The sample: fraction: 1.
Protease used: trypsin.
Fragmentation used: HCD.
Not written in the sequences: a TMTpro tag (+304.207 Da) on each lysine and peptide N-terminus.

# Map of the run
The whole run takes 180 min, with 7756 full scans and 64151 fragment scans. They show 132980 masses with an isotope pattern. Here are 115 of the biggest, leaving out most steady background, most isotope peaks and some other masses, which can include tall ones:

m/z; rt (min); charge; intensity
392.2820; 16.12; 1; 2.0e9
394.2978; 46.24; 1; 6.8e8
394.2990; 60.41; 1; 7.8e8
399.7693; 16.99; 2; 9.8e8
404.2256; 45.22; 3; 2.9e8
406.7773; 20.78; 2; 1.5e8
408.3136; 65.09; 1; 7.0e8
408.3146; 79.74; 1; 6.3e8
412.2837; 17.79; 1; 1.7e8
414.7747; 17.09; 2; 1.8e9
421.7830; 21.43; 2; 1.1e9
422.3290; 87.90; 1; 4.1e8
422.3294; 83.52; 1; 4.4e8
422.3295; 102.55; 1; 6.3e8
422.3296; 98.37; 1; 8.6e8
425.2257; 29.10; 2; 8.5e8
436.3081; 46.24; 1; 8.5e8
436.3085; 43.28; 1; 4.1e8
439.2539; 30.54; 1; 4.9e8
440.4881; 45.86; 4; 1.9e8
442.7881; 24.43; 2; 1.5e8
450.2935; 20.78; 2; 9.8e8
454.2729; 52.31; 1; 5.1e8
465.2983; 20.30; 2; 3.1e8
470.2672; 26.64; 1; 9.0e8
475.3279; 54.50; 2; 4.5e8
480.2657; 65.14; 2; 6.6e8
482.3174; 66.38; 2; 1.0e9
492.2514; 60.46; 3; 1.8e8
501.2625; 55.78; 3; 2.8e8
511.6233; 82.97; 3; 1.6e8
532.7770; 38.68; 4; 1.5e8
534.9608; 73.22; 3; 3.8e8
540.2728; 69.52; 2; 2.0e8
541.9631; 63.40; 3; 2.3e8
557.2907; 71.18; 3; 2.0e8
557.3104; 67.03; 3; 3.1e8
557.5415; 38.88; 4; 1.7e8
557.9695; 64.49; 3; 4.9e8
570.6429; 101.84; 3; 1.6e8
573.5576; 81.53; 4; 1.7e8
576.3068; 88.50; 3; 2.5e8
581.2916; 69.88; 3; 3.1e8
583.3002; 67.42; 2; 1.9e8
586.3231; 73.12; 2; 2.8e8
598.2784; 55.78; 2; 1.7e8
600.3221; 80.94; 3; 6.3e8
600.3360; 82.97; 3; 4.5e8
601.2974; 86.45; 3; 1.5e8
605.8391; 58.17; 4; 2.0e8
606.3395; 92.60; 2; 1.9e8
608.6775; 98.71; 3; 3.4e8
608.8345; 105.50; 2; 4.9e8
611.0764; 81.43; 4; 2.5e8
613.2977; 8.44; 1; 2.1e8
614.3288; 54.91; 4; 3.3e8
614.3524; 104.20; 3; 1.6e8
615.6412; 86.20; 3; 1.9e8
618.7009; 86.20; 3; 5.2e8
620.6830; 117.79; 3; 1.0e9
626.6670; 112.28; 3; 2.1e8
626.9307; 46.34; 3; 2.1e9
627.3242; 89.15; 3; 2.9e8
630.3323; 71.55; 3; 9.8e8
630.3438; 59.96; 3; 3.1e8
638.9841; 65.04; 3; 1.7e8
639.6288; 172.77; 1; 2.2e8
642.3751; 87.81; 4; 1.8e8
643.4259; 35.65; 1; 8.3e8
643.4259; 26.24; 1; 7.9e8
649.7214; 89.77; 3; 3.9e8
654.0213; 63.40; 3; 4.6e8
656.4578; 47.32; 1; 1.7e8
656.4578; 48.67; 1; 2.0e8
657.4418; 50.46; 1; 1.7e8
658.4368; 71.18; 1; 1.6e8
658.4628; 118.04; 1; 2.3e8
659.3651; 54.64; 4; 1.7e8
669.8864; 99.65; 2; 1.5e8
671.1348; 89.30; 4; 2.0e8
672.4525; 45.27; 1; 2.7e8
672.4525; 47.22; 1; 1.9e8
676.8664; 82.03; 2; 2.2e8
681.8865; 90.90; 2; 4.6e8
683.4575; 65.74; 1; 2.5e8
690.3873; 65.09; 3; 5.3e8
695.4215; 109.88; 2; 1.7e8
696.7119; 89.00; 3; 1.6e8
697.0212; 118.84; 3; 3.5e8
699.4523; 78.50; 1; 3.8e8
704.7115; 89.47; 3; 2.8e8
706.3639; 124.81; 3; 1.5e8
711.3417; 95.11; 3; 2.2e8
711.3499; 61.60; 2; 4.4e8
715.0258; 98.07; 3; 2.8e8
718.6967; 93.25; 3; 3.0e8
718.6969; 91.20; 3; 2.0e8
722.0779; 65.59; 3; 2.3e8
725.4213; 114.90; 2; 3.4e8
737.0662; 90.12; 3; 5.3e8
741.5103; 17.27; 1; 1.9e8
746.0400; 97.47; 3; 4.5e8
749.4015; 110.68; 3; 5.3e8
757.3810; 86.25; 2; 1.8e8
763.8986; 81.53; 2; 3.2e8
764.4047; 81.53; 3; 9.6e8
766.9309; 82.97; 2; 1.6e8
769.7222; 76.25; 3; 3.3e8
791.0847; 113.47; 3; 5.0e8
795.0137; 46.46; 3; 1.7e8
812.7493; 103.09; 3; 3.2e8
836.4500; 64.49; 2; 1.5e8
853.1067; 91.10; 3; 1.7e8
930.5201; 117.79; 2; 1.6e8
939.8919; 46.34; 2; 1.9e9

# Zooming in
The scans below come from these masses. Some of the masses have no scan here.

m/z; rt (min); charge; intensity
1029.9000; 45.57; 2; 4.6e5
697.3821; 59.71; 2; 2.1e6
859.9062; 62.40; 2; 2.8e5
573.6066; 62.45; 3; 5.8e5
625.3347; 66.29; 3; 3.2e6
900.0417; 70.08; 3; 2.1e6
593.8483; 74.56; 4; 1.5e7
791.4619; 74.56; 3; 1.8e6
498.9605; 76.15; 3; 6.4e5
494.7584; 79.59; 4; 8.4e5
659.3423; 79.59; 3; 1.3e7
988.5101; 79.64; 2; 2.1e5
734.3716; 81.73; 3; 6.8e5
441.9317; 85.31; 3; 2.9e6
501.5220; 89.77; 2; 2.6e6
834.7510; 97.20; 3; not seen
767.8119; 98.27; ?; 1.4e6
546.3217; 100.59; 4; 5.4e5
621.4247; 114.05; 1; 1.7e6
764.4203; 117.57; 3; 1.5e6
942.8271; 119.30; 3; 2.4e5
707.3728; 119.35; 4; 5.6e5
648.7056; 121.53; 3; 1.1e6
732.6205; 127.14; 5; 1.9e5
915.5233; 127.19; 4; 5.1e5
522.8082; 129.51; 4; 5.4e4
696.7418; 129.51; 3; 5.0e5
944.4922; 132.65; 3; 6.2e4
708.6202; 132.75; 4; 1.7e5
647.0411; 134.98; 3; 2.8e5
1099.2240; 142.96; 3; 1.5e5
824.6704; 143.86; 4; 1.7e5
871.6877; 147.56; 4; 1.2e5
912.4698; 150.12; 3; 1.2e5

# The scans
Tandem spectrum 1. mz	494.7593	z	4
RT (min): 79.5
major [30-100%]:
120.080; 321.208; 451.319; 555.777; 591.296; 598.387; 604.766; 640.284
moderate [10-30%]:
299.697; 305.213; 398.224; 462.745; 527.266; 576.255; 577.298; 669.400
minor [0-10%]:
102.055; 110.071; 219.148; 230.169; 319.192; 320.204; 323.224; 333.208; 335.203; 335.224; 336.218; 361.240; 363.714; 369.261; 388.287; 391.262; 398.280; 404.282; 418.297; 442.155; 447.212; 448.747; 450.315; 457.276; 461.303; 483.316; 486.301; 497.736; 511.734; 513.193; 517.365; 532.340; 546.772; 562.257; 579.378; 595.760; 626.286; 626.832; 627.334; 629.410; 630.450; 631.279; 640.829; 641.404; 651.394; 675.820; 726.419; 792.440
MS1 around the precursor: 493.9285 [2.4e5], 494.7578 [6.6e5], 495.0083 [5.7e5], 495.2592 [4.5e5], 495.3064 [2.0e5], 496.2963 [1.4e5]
Assigned peaks: 102.06 is imm E, 110.07 is imm H, 120.08 is imm F, 299.70 is y2^2+, 305.21 is tag ion, 335.20 is b4^2+, 363.71 is b5^2+, 398.22 is b6-H3PO4^2+, 404.28 is b1, 447.21 is b6^2+, 451.32 is y1, 461.30 is b2, 462.75 is b7-H3PO4^2+, 511.73 is b7^2+, 527.27 is b8-H3PO4^2+, 532.34 is b3, 555.78 is b9-H3PO4^2+, 576.26 is b8^2+, 591.30 is b10-H3PO4^2+, 595.76 is b9-H2O^2+, 598.39 is y2, 604.77 is b9^2+, 631.28 is b10-H2O^2+, 640.28 is b10^2+, 640.83 is b11-H3PO4^2+, 641.40 is a4, 651.39 is b4-H2O, 669.40 is b4, 726.42 is b5
ID: VGAHGS(ph)EEGAVFK
Chance of being right: 99%

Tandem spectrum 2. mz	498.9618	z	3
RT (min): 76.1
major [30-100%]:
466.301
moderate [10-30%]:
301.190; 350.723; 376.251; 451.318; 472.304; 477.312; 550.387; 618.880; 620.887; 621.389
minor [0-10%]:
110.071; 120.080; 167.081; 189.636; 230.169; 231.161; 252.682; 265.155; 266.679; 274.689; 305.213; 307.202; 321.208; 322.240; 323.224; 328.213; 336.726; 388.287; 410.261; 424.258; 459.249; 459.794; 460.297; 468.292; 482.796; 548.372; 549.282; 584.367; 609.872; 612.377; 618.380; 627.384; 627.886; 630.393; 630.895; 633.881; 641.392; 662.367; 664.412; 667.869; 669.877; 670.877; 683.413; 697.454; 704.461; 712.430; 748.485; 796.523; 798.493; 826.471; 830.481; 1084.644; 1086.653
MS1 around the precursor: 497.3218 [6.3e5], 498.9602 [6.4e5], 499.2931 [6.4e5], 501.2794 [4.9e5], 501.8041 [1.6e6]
Assigned peaks: 120.08 is imm F, 231.16 is b1^2+, 266.68 is b2^2+, 301.19 is b3-H3PO4^2+, 305.21 is tag ion, 350.72 is b4-H3PO4^2+, 424.26 is b5-H3PO4^2+, 451.32 is y1, 466.30 is precursor-H3PO4^3+, 550.39 is y2, 697.45 is y3, 796.52 is y4
ID: RAS(ph)VFVK
Chance of being right: 99%

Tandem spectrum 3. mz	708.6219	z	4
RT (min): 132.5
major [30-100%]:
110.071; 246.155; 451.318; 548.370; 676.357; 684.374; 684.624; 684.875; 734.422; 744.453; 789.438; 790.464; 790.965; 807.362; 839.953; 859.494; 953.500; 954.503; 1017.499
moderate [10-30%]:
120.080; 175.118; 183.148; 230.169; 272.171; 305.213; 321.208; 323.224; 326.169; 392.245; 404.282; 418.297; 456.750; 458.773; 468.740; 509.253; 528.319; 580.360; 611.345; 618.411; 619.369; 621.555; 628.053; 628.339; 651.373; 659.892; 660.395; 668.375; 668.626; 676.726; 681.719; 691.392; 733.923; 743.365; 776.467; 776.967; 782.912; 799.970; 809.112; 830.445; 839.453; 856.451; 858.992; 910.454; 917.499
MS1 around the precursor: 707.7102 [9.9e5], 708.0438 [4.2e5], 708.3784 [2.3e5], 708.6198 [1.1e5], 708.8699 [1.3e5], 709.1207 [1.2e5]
Assigned peaks: 110.07 is imm H, 120.08 is imm F, 175.12 is y1, 246.16 is y2, 305.21 is tag ion, 326.17 is PLD internal, 392.25 is b1, 509.25 is y9^2+, 618.41 is b3, 628.34 is y6-CH4SO, 733.92 is b12-H3PO4^2+, 734.42 is b12-H3PO4^2+ isotope, 743.37 is y7-CH4SO, 744.45 is b5-H3PO4, 782.91 is b12^2+, 790.46 is b13-H3PO4^2+, 807.36 is y7, 830.45 is b13-H2O^2+, 839.45 is b13^2+, 856.45 is y8-CH4SO, 858.99 is b14-H3PO4^2+, 953.50 is y9-CH4SO, 1017.50 is y9
ID: SIIGS(ph)PGRPFPALHPLDIM(ox)ADAR
Chance of being right: 85%

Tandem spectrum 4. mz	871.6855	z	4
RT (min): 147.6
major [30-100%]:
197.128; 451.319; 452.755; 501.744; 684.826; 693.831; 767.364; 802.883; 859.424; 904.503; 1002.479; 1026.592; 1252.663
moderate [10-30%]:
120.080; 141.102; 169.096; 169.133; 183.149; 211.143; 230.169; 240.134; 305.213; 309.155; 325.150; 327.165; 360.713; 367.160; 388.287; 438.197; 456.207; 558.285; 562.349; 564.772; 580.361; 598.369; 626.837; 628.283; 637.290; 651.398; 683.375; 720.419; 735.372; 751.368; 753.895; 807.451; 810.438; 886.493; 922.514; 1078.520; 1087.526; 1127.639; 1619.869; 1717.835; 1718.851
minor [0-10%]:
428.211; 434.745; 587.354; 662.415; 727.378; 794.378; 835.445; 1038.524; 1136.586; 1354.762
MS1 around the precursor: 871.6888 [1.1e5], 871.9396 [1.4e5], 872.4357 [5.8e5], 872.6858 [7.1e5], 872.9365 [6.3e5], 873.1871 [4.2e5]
Assigned peaks: 120.08 is imm F, 141.10 is PA-CO internal, 169.10 is PA internal, 169.13 is PV-CO internal, 183.15 is LP-CO internal, 197.13 is PV internal, 211.14 is LP internal, 240.13 is PAA internal, 305.21 is tag ion, 327.17 is PAAS internal, 360.71 is y4-H3PO4^2+, 451.32 is y1, 452.76 is y6-H3PO4^2+, 456.21 is PAASE internal, 501.74 is y6^2+, 558.29 is y7^2+, 562.35 is y2-H2O, 580.36 is y2, 587.35 is b3-H2O, 628.28 is b9-H2O^2+, 637.29 is b9^2+, 651.40 is y3, 684.83 is b10-H2O^2+, 693.83 is b10^2+, 720.42 is y4-H3PO4, 753.90 is b12-H3PO4^2+, 767.36 is b11^2+, 802.88 is b12^2+, 807.45 is y5-H3PO4, 810.44 is b13-H3PO4^2+, 859.42 is b13^2+, 904.50 is y6-H3PO4, 1002.48 is y6, 1078.52 is b18-NH3^2+, 1619.87 is b13-H3PO4, 1717.84 is b13, 1718.85 is b13 isotope
ID: RGSGS(ph)VDETLFALPAASEPVIPSS(ph)AEK
Chance of being right: 30%
Runners-up: RGSGSVDET(ph)LFALPAASEPVIPSS(ph)AEK, 30%; RGS(ph)GSVDETLFALPAASEPVIPSS(ph)AEK, 25%
Positional isomers that this scan does not fully resolve.

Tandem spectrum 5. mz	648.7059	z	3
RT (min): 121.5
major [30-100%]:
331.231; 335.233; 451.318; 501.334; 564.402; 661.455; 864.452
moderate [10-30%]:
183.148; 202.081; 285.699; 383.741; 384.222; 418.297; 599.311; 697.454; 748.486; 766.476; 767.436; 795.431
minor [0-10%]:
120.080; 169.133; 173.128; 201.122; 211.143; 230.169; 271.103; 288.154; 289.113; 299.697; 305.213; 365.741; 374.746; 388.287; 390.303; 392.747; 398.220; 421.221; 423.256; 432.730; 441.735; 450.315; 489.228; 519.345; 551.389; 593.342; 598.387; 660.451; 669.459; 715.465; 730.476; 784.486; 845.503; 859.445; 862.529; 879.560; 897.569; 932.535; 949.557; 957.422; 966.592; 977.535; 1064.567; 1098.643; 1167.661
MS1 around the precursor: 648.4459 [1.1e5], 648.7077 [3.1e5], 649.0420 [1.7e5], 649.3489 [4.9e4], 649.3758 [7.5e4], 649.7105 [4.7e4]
Assigned peaks: 173.13 is SL-CO internal, 183.15 is PI-CO internal, 201.12 is SL internal, 202.08 is SN internal, 211.14 is PI internal, 271.10 is SNS-H2O internal, 288.15 is SLS internal, 289.11 is SNS internal, 305.21 is tag ion, 331.23 is y3^2+, 365.74 is y4-H2O^2+, 374.75 is y4^2+, 390.30 is a1, 418.30 is b1, 423.26 is y5-NH3^2+, 451.32 is y1, 501.33 is b2-H3PO4, 564.40 is y2, 598.39 is b3-H3PO4, 599.31 is b2, 661.46 is y3, 697.45 is b4-H3PO4, 730.48 is y4-H2O, 748.49 is y4, 767.44 is a4, 784.49 is b5-H3PO4, 795.43 is b4, 845.50 is y5-NH3, 862.53 is y5, 864.45 is b5-H2O, 897.57 is b6-H3PO4, 932.54 is y6-NH3, 949.56 is y6, 977.54 is b6-H2O, 1064.57 is b7-H2O, 1098.64 is b8-H3PO4
ID: LT(ph)PVSLSNSPIK
Chance of being right: 99%

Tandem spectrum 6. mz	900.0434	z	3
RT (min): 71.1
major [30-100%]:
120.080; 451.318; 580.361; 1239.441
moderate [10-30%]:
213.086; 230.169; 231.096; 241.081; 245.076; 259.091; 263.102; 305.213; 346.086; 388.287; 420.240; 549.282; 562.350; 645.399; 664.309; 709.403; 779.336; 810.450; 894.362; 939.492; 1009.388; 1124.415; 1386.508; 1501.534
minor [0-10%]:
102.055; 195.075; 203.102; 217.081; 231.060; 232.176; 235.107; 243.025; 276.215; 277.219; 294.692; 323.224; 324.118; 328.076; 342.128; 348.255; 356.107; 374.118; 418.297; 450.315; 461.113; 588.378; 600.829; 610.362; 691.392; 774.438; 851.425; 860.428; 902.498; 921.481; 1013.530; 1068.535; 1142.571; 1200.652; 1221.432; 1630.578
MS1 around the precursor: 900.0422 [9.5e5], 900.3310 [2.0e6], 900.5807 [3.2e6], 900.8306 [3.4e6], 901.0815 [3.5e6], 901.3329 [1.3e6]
Assigned peaks: 102.06 is imm E, 120.08 is imm F, 203.10 is ET-CO internal, 213.09 is ET-H2O internal, 217.08 is ED-CO internal, 231.06 is DD internal, 231.10 is ET internal, 235.11 is DF-CO internal, 241.08 is EE-H2O internal, 245.08 is ED internal, 259.09 is EE internal, 263.10 is DF internal, 305.21 is tag ion, 346.09 is DDD internal, 356.11 is DEE-H2O internal, 374.12 is DEE internal, 420.24 is b1, 451.32 is y1, 461.11 is DDDD internal, 549.28 is b2, 562.35 is y2-H2O, 580.36 is y2, 664.31 is b3, 691.39 is y3-H2O, 709.40 is y3, 779.34 is b4, 810.45 is y4, 894.36 is b5, 921.48 is y5-H2O, 939.49 is y5, 1009.39 is b6, 1068.54 is y6, 1124.42 is b7, 1221.43 is b8-H2O, 1239.44 is b8, 1386.51 is b9, 1501.53 is b10, 1630.58 is b11
ID: DEDDDDDDFDEEETEEK
Chance of being right: 99%

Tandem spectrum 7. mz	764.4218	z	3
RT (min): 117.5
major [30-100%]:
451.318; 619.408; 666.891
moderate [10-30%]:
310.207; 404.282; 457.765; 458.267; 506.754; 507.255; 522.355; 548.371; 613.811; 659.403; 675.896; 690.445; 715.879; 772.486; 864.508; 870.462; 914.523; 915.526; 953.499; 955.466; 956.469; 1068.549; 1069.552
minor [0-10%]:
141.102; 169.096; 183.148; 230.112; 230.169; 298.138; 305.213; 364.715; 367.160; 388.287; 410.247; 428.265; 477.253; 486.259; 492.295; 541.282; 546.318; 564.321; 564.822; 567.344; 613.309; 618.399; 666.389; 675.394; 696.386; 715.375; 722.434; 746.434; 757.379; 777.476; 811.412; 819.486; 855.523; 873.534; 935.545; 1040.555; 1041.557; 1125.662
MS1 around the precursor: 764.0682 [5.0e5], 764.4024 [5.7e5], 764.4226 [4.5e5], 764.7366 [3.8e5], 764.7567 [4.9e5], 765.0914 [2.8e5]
Assigned peaks: 305.21 is tag ion, 310.21 is y3^2+, 451.32 is y1, 522.36 is y2, 546.32 is b3-H3PO4, 619.41 is y3, 659.40 is b4-H3PO4, 690.45 is y4, 757.38 is b4, 772.49 is b5-H3PO4, 777.48 is y5, 864.51 is y6, 870.46 is b5, 873.53 is b6-H3PO4, 935.55 is y7, 953.50 is b6-H2O
ID: ATS(ph)LLTQSGLASSAPAK
Chance of being right: 65%
Runners-up: AT(ph)SLLTQSGLASSAPAK, 30%
Positional isomers that this scan does not fully resolve.

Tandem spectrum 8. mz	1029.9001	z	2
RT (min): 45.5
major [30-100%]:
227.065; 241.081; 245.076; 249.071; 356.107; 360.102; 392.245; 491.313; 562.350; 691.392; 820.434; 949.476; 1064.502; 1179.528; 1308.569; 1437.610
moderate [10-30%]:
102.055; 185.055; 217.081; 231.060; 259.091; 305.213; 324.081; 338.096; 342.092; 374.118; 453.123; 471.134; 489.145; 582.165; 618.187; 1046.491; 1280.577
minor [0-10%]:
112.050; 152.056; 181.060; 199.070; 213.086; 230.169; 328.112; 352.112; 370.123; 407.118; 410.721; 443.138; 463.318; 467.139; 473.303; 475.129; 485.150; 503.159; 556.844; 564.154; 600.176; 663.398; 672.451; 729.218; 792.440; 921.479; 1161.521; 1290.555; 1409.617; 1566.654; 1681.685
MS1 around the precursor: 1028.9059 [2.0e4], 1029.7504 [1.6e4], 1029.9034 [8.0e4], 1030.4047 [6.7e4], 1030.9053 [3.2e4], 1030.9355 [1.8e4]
Assigned peaks: 102.06 is imm E, 217.08 is ED-CO internal, 227.07 is ED-H2O internal, 231.06 is y2-H2O, 241.08 is EE-H2O internal, 245.08 is ED internal, 249.07 is y2, 259.09 is EE internal, 305.21 is tag ion, 356.11 is EED-H2O internal, 360.10 is y3-H2O, 374.12 is EED internal, 392.25 is b1, 463.32 is a2, 473.30 is b2-H2O, 475.13 is y4-H2O, 489.15 is EEDD internal, 491.31 is b2, 503.16 is EEED internal, 562.35 is b3, 663.40 is a4, 691.39 is b4, 792.44 is a5, 820.43 is b5, 921.48 is a6, 949.48 is b6, 1046.49 is b7-H2O, 1064.50 is b7, 1161.52 is b8-H2O, 1179.53 is b8, 1280.58 is a9, 1290.56 is b9-H2O, 1308.57 is b9, 1409.62 is a10, 1437.61 is b10, 1566.65 is b11, 1681.69 is b12
ID: SVAEEEDDEEEDEDD
Chance of being right: 99%

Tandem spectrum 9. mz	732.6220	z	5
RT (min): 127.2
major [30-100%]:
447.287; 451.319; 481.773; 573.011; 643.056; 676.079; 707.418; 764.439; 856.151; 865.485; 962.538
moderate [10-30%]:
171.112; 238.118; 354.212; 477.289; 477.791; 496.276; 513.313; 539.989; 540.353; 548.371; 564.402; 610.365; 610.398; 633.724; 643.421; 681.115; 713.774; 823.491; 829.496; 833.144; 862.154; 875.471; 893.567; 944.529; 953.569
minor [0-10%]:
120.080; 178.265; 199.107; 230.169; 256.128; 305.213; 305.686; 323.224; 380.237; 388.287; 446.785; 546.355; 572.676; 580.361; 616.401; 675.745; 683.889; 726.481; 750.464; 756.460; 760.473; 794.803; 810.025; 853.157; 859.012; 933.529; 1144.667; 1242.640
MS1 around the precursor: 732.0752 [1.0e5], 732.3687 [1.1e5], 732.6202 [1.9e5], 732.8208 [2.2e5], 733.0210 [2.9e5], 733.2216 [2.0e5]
Assigned peaks: 171.11 is PT-CO internal, 199.11 is PT internal, 238.12 is PTG-H2O internal, 256.13 is PTG internal, 305.21 is tag ion, 305.69 is y5^2+, 354.21 is y6^2+, 447.29 is b3-H3PO4^2+, 481.77 is y9^2+, 496.28 is b3^2+, 513.31 is y4, 539.99 is b6^3+, 573.01 is b7^3+, 610.37 is y5, 643.06 is b9^3+, 676.08 is b10^3+, 707.42 is y6, 713.77 is b11^3+, 726.48 is PPKV internal, 756.46 is b12^3+, 764.44 is y7, 794.80 is b13^3+, 810.03 is b7-H3PO4^2+, 833.14 is b14^3+, 859.01 is b7^2+, 862.15 is b15^3+, 865.49 is y8, 893.57 is b3-H3PO4, 944.53 is y9-H2O, 962.54 is y9
ID: SKS(ph)PPKVPIVIQDDSLPTGPPPQIR
Chance of being right: 85%
Runners-up: S(ph)KSPPKVPIVIQDDSLPTGPPPQIR, 15%
Positional isomers that this scan does not fully resolve.

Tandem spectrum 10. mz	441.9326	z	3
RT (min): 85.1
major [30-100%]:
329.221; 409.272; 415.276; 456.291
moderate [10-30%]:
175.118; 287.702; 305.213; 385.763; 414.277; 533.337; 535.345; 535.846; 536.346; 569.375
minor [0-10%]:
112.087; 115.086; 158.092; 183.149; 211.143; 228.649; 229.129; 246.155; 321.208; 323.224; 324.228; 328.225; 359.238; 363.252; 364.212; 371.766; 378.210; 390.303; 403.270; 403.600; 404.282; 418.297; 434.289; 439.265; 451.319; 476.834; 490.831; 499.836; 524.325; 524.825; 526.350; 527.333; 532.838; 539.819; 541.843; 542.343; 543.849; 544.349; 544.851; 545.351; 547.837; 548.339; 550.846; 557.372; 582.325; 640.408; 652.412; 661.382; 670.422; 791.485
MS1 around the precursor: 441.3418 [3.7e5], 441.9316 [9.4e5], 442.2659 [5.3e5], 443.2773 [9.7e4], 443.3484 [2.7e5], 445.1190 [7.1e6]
Assigned peaks: 112.09 is imm R-NH3, 158.09 is y1-NH3, 175.12 is y1, 183.15 is LP-CO internal, 211.14 is LP internal, 228.65 is y4^2+, 229.13 is y2-NH3, 246.16 is y2, 287.70 is b2^2+, 305.21 is tag ion, 324.23 is LPL internal, 329.22 is b3-H3PO4^2+, 359.24 is y3, 378.21 is b3^2+, 385.76 is b4-H3PO4^2+, 390.30 is a1, 409.27 is precursor-H3PO4^3+, 418.30 is b1, 434.29 is b5-H3PO4^2+, 439.27 is y4-NH3, 456.29 is y4, 490.83 is b6-H3PO4^2+, 526.35 is b7-H3PO4^2+, 539.82 is b6^2+, 557.37 is b2-NH3, 569.38 is y5, 652.41 is y6-H3PO4
ID: IRT(ph)LPLAR
Chance of being right: 99%

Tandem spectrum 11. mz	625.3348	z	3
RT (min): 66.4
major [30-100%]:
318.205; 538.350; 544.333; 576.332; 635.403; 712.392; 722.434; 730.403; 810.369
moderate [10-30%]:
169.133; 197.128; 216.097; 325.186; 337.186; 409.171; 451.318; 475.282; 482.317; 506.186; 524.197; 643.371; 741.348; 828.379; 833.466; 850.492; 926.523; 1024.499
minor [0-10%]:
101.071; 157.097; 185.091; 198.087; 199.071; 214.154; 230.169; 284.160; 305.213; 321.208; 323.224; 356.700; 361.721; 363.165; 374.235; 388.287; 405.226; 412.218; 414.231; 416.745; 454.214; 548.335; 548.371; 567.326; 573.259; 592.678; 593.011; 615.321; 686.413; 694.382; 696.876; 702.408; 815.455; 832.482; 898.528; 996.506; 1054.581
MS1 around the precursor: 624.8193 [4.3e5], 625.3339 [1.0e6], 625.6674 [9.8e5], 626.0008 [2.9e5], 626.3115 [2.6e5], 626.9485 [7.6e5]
Assigned peaks: 101.07 is imm Q, 157.10 is SP-CO internal, 169.13 is PV-CO internal, 185.09 is SP internal, 197.13 is PV internal, 198.09 is QS-H2O internal, 216.10 is QS internal, 284.16 is SPV internal, 305.21 is tag ion, 318.21 is y3^2+, 325.19 is PVQ internal, 361.72 is y4^2+, 412.22 is SPVQ internal, 416.75 is y5-H2O^2+, 451.32 is y1, 475.28 is y6^2+, 538.35 is y2, 567.33 is y8^2+, 573.26 is b2, 592.68 is precursor-H3PO4^3+, 593.01 is precursor-H3PO4^3+ isotope, 635.40 is y3, 643.37 is b4-H3PO4, 722.43 is y4, 730.40 is b5-H3PO4, 741.35 is b4, 810.37 is b5-H2O, 828.38 is b5, 832.48 is y5-H2O, 833.47 is y5-NH3, 850.49 is y5, 926.52 is b7-H3PO4, 996.51 is a7, 1024.50 is b7, 1054.58 is b8-H3PO4
ID: ST(ph)PASPVQSPSK
Chance of being right: 50%
Runners-up: S(ph)TPASPVQSPSK, 50%
Positional isomers that this scan does not fully resolve.

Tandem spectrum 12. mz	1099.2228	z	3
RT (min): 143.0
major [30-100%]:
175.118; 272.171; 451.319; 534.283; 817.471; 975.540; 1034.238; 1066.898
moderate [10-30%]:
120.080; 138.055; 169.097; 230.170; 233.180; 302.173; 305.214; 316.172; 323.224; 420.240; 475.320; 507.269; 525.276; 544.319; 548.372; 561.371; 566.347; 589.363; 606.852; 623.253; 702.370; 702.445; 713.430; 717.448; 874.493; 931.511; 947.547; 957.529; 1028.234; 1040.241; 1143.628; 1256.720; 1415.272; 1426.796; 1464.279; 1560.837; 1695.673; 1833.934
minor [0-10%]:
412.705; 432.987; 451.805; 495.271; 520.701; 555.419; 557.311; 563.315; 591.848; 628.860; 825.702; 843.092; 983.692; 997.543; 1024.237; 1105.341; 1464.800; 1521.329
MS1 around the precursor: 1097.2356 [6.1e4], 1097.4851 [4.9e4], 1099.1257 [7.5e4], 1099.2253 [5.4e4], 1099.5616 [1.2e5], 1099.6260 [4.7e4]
Assigned peaks: 120.08 is imm F, 169.10 is PA internal, 175.12 is y1, 272.17 is y2, 305.21 is tag ion, 475.32 is b2, 525.28 is y5-H3PO4, 561.37 is a3, 589.36 is b3, 606.85 is y9-H3PO4^2+, 623.25 is y5, 702.45 is b4, 817.47 is b5, 874.49 is b6, 947.55 is a7, 957.53 is b7-H2O, 975.54 is b7, 1143.63 is b9, 1256.72 is b10, 1560.84 is y13-H3PO4
ID: GLNLDGTPALS(ph)TLGGFSPASKPSS(ph)PR
Chance of being right: 35%
Runners-up: GLNLDGTPALST(ph)LGGFSPASKPSS(ph)PR, 30%; GLNLDGTPALSTLGGFS(ph)PASKPSS(ph)PR, 25%
Positional isomers that this scan does not fully resolve.

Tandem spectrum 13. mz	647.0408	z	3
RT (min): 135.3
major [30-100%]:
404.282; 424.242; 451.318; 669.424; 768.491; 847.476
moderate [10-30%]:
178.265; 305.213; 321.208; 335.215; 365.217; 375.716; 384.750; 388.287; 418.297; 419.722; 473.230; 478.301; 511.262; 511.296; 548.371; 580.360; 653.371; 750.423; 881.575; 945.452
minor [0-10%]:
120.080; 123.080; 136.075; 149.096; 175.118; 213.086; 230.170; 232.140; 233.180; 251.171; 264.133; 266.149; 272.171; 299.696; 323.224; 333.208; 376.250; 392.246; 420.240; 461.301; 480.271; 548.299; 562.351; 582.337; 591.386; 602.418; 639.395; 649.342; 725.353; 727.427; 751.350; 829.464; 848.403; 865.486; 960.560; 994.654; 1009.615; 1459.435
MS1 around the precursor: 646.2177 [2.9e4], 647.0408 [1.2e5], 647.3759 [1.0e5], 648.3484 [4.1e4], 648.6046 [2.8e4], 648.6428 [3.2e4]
Assigned peaks: 175.12 is y1, 232.14 is y2, 266.15 is PPA internal, 305.21 is tag ion, 365.22 is PPAV internal, 375.72 is y8-H3PO4^2+, 404.28 is b1, 424.24 is y9-H3PO4^2+, 473.23 is y9^2+, 478.30 is PPAVI internal, 511.30 is y5-H3PO4, 582.34 is y6-H3PO4, 591.39 is PPAVII internal, 653.37 is y7-H3PO4, 669.42 is b4, 750.42 is y8-H3PO4, 751.35 is y7, 768.49 is b5, 847.48 is y9-H3PO4, 848.40 is y8, 881.58 is b6, 945.45 is y9, 960.56 is y10-H3PO4, 994.65 is b7
ID: VPPAVIIPPAAPLS(ph)GR
Chance of being right: 95%

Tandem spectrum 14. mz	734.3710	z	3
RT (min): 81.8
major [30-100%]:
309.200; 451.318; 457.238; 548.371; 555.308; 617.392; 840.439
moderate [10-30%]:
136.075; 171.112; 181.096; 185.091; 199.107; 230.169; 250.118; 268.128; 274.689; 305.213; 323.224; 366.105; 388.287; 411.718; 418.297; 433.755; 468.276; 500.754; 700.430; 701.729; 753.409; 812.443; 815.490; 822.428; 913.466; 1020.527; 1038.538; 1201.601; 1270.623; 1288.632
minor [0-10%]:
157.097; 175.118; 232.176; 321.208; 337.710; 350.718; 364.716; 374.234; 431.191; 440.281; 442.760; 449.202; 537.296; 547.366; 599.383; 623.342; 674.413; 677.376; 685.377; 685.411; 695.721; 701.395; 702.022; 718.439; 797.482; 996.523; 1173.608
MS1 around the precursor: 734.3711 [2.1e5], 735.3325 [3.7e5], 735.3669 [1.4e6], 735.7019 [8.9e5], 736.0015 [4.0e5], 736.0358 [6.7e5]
Assigned peaks: 136.08 is imm Y, 157.10 is SP-CO internal, 171.11 is PT-CO internal, 181.10 is PT-H2O internal, 185.09 is SP internal, 199.11 is PT internal, 274.69 is y2^2+, 305.21 is tag ion, 309.20 is y3-H3PO4^2+, 366.11 is PTS(ph) internal, 440.28 is a1, 449.20 is SPTY internal, 451.32 is y1, 457.24 is y5^2+, 468.28 is b1, 500.75 is y6^2+, 537.30 is b2-H2O, 548.37 is y2, 555.31 is b2, 617.39 is y3-H3PO4, 718.44 is y4-H3PO4, 753.41 is b4, 812.44 is a5, 815.49 is y5-H3PO4, 822.43 is b5-H2O, 840.44 is b5, 913.47 is y5, 1020.53 is b7-H2O, 1038.54 is b7, 1173.61 is a8, 1201.60 is b8, 1270.62 is b9-H2O, 1288.63 is b9
ID: YSPTSPTYSPTS(ph)PK
Chance of being right: 99%

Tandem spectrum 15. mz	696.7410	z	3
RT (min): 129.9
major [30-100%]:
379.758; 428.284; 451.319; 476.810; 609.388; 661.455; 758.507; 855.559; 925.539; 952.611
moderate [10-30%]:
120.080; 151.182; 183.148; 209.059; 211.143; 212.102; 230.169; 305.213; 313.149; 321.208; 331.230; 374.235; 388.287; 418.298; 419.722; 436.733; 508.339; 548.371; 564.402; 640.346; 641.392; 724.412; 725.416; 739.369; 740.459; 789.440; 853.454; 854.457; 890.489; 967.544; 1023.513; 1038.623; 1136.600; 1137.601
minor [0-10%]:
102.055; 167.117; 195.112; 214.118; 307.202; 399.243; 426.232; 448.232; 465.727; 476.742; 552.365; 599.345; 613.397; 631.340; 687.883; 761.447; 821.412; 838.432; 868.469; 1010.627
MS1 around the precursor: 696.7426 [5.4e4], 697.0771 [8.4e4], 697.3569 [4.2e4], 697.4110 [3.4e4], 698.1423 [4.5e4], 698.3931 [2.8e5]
Assigned peaks: 167.12 is PP-CO internal, 183.15 is PI-CO internal, 195.11 is PP internal, 211.14 is PI internal, 214.12 is VGG internal, 305.21 is tag ion, 331.23 is y3^2+, 379.76 is y4^2+, 428.28 is y5^2+, 451.32 is y1, 476.81 is y6^2+, 564.40 is y2, 641.39 is b4-H3PO4, 661.46 is y3, 739.37 is b4, 740.46 is b5-H3PO4, 758.51 is y4, 838.43 is b5, 855.56 is y5, 925.54 is b8-H3PO4, 952.61 is y6, 1023.51 is b8, 1038.62 is b9-H3PO4, 1136.60 is b9, 1137.60 is b9 isotope
ID: S(ph)GPIVGGALPPPPIK
Chance of being right: 98%

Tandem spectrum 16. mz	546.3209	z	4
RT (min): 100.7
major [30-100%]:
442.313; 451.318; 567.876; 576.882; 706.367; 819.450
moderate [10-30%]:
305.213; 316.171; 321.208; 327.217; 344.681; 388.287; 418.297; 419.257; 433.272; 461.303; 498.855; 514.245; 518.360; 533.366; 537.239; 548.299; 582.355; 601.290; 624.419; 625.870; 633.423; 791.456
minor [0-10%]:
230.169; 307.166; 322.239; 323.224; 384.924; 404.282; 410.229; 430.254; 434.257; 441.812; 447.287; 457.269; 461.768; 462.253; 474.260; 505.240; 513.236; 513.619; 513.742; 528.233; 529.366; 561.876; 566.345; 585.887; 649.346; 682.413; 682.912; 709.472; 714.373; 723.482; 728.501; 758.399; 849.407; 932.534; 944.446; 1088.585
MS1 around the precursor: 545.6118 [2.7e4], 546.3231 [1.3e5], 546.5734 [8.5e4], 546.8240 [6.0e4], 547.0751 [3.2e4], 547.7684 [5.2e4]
Assigned peaks: 305.21 is tag ion, 419.26 is b1, 442.31 is y2^2+, 451.32 is y1, 498.86 is y3^2+, 533.37 is y4-H3PO4^2+, 548.30 is b2, 576.88 is y5-H3PO4^2+, 582.36 is y4^2+, 625.87 is y5^2+, 633.42 is y6-H3PO4^2+, 649.35 is b3, 682.41 is y6^2+, 682.91 is y6^2+ isotope, 706.37 is b4, 791.46 is a5, 819.45 is b5, 932.53 is b6, 1088.59 is b8-H3PO4
ID: NETGLLSS(ph)IKK
Chance of being right: 98%

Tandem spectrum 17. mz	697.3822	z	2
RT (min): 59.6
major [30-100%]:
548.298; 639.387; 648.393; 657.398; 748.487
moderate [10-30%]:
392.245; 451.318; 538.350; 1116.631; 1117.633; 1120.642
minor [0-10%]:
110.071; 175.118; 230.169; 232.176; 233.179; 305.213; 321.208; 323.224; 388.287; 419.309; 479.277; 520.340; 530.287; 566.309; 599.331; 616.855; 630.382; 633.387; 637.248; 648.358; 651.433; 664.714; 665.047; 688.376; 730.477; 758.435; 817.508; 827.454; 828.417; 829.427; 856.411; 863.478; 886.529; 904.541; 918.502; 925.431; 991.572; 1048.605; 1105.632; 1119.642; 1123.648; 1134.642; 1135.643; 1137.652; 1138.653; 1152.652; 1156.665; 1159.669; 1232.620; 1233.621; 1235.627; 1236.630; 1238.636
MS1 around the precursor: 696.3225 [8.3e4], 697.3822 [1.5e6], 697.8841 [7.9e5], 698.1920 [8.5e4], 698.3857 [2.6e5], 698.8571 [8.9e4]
Assigned peaks: 305.21 is tag ion, 392.25 is b1, 451.32 is y1, 479.28 is b2, 520.34 is y2-H2O, 538.35 is y2, 548.30 is b3-H3PO4, 648.39 is precursor-H3PO4^2+, 651.43 is y3, 688.38 is precursor-H2O^2+, 730.48 is y4-H2O, 748.49 is y4, 758.44 is b5-H3PO4, 817.51 is y5-H3PO4, 828.42 is a5, 829.43 is a5 isotope, 856.41 is b5, 904.54 is y6-H3PO4, 925.43 is b6-H2O
ID: SSS(ph)PLSK
Chance of being right: 50%
Runners-up: SSS(ph)PISK, 50%
The I/L forms fit the peaks equally well.

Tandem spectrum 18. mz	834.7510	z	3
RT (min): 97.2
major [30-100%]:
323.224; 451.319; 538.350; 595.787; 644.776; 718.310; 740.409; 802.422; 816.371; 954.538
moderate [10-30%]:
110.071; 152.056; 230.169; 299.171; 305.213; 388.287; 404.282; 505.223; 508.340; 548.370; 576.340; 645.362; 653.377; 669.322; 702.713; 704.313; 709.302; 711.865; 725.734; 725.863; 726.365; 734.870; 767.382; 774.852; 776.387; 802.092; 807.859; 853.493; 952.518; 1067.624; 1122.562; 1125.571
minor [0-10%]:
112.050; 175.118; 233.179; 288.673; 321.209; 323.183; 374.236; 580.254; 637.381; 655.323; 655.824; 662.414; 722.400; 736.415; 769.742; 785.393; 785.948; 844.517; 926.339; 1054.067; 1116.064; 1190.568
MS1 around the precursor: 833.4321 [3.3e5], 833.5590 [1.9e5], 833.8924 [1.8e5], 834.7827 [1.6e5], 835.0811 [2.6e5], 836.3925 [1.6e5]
Assigned peaks: 288.67 is b2^2+, 305.21 is tag ion, 323.18 is b3-H3PO4^2+, 451.32 is y1, 538.35 is y2, 576.34 is b2, 580.25 is b7^2+, 595.79 is b8-H3PO4^2+, 644.78 is b8^2+, 645.36 is b3-H3PO4, 653.38 is y3, 669.32 is b9-H3PO4^2+, 709.30 is b9-H2O^2+, 718.31 is b9^2+, 722.40 is y4-H2O, 725.86 is b10-H3PO4^2+, 726.37 is b10-H3PO4^2+ isotope, 740.41 is y4, 774.85 is b10^2+, 776.39 is b11-H3PO4^2+, 802.09 is precursor-H3PO4^3+, 816.37 is b11-H2O^2+, 853.49 is y5, 954.54 is y6, 1067.62 is y7, 1190.57 is b8-H3PO4
ID: RDS(ph)QSSNEFLTISDSK
Chance of being right: 70%
Runners-up: RDSQSS(ph)NEFLTISDSK, 15%; RDSQS(ph)SNEFLTISDSK, 15%
Positional isomers that this scan does not fully resolve.

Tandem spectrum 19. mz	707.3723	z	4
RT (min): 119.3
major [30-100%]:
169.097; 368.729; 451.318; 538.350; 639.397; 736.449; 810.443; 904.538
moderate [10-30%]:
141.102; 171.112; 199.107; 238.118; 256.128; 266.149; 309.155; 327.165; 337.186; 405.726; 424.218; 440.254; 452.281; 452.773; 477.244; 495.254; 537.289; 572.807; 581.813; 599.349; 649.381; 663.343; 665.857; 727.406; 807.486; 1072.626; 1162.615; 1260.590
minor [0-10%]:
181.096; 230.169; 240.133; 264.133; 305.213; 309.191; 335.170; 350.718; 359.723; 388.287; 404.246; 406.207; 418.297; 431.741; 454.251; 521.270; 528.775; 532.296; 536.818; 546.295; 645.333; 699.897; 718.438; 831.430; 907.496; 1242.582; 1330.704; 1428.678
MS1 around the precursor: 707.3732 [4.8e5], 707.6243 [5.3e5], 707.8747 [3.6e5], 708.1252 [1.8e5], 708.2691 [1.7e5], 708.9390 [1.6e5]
Assigned peaks: 141.10 is AP-CO internal, 169.10 is AP internal, 171.11 is PT-CO internal, 181.10 is PT-H2O internal, 199.11 is PT internal, 238.12 is PSA-H2O internal, 240.13 is APA internal, 256.13 is PSA internal, 266.15 is PAP internal, 305.21 is tag ion, 327.17 is SAPA internal, 337.19 is APAP internal, 359.72 is y4-H2O^2+, 368.73 is y4^2+, 404.25 is y5^2+, 424.22 is PSAPA internal, 451.32 is y1, 452.28 is b1, 452.77 is y6^2+, 495.25 is PAPASA internal, 521.27 is PPSAPA internal, 536.82 is y8^2+, 538.35 is y2, 599.35 is b2, 639.40 is y3, 699.90 is y12^2+, 718.44 is y4-H2O, 727.41 is b3, 736.45 is y4, 807.49 is y5, 810.44 is b4-H3PO4, 904.54 is y6, 907.50 is b5-H3PO4, 1072.63 is y8, 1162.62 is b8-H3PO4, 1242.58 is b8-H2O, 1260.59 is b8, 1330.70 is b10-H3PO4, 1428.68 is b10
ID: FFQT(ph)PPSAPAPASAPAPAPTSK
Chance of being right: 99%

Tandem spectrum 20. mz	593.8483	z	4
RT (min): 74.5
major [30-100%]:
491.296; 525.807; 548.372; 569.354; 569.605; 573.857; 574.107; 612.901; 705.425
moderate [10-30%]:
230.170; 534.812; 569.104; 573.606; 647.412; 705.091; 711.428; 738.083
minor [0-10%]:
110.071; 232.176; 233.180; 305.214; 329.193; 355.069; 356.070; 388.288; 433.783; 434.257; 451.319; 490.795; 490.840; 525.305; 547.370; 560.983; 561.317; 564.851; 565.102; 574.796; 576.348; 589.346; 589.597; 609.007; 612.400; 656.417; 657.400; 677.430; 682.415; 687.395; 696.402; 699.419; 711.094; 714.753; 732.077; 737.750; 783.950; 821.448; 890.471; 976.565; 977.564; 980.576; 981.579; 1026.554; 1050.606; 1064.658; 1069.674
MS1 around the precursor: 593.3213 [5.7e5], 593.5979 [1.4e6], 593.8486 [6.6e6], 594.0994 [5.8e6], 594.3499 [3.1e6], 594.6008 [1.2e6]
Assigned peaks: 305.21 is tag ion, 433.78 is b2^2+, 434.26 is b1, 451.32 is y1, 490.84 is y3^2+, 491.30 is b3^2+, 525.81 is b4-H3PO4^2+, 548.37 is y2, 569.35 is precursor-H3PO4^4+, 569.61 is precursor-H3PO4^4+ isotope, 574.80 is b4^2+, 589.35 is precursor-H2O^4+, 589.60 is precursor-NH3^4+, 609.01 is b7^3+, 612.90 is y5^2+, 647.41 is y6-H3PO4^2+, 677.43 is PFK internal, 687.40 is y6-H2O^2+, 696.40 is y6^2+, 981.58 is b3, 1050.61 is b4-H3PO4
ID: EKDS(ph)PFKPK
Chance of being right: 99%

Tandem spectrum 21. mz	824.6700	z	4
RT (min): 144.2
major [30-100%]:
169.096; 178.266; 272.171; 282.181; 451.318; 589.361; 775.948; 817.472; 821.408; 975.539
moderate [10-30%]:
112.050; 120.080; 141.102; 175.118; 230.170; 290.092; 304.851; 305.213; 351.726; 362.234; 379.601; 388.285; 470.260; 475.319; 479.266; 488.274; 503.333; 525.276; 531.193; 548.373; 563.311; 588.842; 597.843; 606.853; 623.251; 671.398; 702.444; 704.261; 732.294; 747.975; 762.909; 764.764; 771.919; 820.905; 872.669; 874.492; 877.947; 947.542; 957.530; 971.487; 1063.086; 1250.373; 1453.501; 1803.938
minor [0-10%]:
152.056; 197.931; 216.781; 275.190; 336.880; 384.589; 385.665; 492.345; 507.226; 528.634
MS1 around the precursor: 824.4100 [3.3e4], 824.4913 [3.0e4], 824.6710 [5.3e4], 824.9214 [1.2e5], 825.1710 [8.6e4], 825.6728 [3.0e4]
Assigned peaks: 120.08 is imm F, 175.12 is y1, 272.17 is y2, 282.18 is PAL internal, 305.21 is tag ion, 362.23 is b1, 470.26 is PALST internal, 475.32 is b2, 525.28 is y5-H3PO4, 589.36 is b3, 606.85 is y9-H3PO4^2+, 623.25 is y5, 702.44 is b4, 817.47 is b5, 820.91 is y13-H3PO4^2+, 821.41 is y13-H3PO4^2+ isotope, 874.49 is b6, 947.54 is a7, 957.53 is b7-H2O, 971.49 is y16-H3PO4^2+, 975.54 is b7
ID: GLNLDGTPALSTLGGFS(ph)PASKPSS(ph)PR
Chance of being right: 85%
Runners-up: GLNLDGTPALSTLGGFS(ph)PASKPS(ph)SPR, 10%
Positional isomers that this scan does not fully resolve.

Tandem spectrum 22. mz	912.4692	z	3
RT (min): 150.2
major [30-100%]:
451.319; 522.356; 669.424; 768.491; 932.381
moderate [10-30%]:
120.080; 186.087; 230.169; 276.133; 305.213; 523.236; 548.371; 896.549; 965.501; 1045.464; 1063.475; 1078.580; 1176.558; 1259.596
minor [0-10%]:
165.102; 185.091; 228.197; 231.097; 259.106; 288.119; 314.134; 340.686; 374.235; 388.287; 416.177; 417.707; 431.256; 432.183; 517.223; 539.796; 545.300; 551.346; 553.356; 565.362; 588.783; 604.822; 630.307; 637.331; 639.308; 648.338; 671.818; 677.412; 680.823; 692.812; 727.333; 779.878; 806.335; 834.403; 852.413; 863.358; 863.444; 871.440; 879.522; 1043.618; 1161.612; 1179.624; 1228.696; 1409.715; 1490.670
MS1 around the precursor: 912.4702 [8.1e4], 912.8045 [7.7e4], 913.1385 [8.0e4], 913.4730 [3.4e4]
Assigned peaks: 120.08 is imm F, 186.09 is GQ internal, 231.10 is TE internal, 276.13 is QF internal, 288.12 is TEG internal, 305.21 is tag ion, 416.18 is TEGQ internal, 431.26 is b2-H3PO4, 451.32 is y1, 522.36 is y2, 545.30 is b3-H3PO4, 669.42 is y3, 768.49 is y4, 806.34 is b4, 852.41 is b6-H3PO4, 863.36 is b5, 879.52 is y5-NH3, 896.55 is y5, 932.38 is b6-H2O, 965.50 is b7-H3PO4, 1043.62 is y6, 1045.46 is b7-H2O, 1063.48 is b7, 1078.58 is b8-H3PO4, 1176.56 is b8, 1179.62 is b9-H3PO4, 1228.70 is y8, 1259.60 is b9-H2O, 1409.72 is b11-H3PO4, 1490.67 is b11-NH3
ID: GS(ph)NYGSLLTTEGQFQVFAK
Chance of being right: 95%

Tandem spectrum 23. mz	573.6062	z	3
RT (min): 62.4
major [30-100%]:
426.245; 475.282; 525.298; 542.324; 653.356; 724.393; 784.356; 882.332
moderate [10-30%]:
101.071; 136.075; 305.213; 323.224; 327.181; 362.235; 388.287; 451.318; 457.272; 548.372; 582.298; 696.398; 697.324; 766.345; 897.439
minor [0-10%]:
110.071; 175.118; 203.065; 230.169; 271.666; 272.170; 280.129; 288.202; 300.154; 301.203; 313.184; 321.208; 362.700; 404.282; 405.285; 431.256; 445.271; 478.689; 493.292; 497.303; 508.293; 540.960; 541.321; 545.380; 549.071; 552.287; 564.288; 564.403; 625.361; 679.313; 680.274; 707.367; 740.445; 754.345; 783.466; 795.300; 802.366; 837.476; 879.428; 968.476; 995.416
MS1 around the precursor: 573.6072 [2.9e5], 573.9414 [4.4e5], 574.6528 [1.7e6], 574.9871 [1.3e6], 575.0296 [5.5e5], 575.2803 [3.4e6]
Assigned peaks: 101.07 is imm Q, 136.08 is imm Y, 175.12 is y1, 203.07 is SD internal, 272.17 is y2, 305.21 is tag ion, 313.18 is QAL internal, 362.24 is b1, 426.25 is y4, 497.30 is a2, 525.30 is b2, 582.30 is y6-H3PO4, 625.36 is a3, 653.36 is b3, 680.27 is y6, 696.40 is a4, 697.32 is y7-H3PO4, 707.37 is b4-NH3, 724.39 is b4, 784.36 is y8-H3PO4, 795.30 is y7, 837.48 is b5, 882.33 is y8, 897.44 is y9-H3PO4, 968.48 is y10-H3PO4, 995.42 is y9
ID: GYQALSDSS(ph)PGPR
Chance of being right: 85%
Runners-up: GYQALSDS(ph)SPGPR, 10%
Positional isomers that this scan does not fully resolve.

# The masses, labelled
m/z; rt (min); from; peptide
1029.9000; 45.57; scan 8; SVAEEEDDEEEDEDD
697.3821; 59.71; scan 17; SSS(ph)PLSK (I or L uncertain)
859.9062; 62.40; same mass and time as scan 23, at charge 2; GYQALSDSS(ph)PGPR (site uncertain)
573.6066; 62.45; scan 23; GYQALSDSS(ph)PGPR (site uncertain)
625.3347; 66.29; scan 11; ST(ph)PASPVQSPSK (site uncertain)
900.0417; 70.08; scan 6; DEDDDDDDFDEEETEEK
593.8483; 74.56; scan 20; EKDS(ph)PFKPK
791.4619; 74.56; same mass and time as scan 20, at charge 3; EKDS(ph)PFKPK
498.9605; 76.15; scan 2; RAS(ph)VFVK
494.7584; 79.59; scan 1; VGAHGS(ph)EEGAVFK
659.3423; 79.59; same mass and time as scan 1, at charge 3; VGAHGS(ph)EEGAVFK
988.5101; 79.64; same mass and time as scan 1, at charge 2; VGAHGS(ph)EEGAVFK
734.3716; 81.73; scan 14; YSPTSPTYSPTS(ph)PK
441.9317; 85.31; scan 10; IRT(ph)LPLAR
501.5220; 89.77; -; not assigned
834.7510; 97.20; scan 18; RDS(ph)QSSNEFLTISDSK (site uncertain)
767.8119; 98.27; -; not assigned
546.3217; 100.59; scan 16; NETGLLSS(ph)IKK
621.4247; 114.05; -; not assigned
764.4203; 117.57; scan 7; ATS(ph)LLTQSGLASSAPAK (site uncertain)
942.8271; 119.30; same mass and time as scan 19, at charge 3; FFQT(ph)PPSAPAPASAPAPAPTSK
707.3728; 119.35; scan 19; FFQT(ph)PPSAPAPASAPAPAPTSK
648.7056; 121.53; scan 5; LT(ph)PVSLSNSPIK
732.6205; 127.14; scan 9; SKS(ph)PPKVPIVIQDDSLPTGPPPQIR (site uncertain)
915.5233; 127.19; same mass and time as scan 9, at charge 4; SKS(ph)PPKVPIVIQDDSLPTGPPPQIR (site uncertain)
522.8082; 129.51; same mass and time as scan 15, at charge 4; S(ph)GPIVGGALPPPPIK
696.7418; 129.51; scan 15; S(ph)GPIVGGALPPPPIK
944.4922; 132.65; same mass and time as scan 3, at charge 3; SIIGS(ph)PGRPFPALHPLDIM(ox)ADAR
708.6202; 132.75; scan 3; SIIGS(ph)PGRPFPALHPLDIM(ox)ADAR
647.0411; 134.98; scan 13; VPPAVIIPPAAPLS(ph)GR
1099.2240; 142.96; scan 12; GLNLDGTPALS(ph)TLGGFSPASKPSS(ph)PR (site uncertain)
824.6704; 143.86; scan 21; GLNLDGTPALSTLGGFS(ph)PASKPSS(ph)PR (site uncertain)
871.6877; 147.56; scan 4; RGSGS(ph)VDETLFALPAASEPVIPSS(ph)AEK (site uncertain)
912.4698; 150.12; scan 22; GS(ph)NYGSLLTTEGQFQVFAK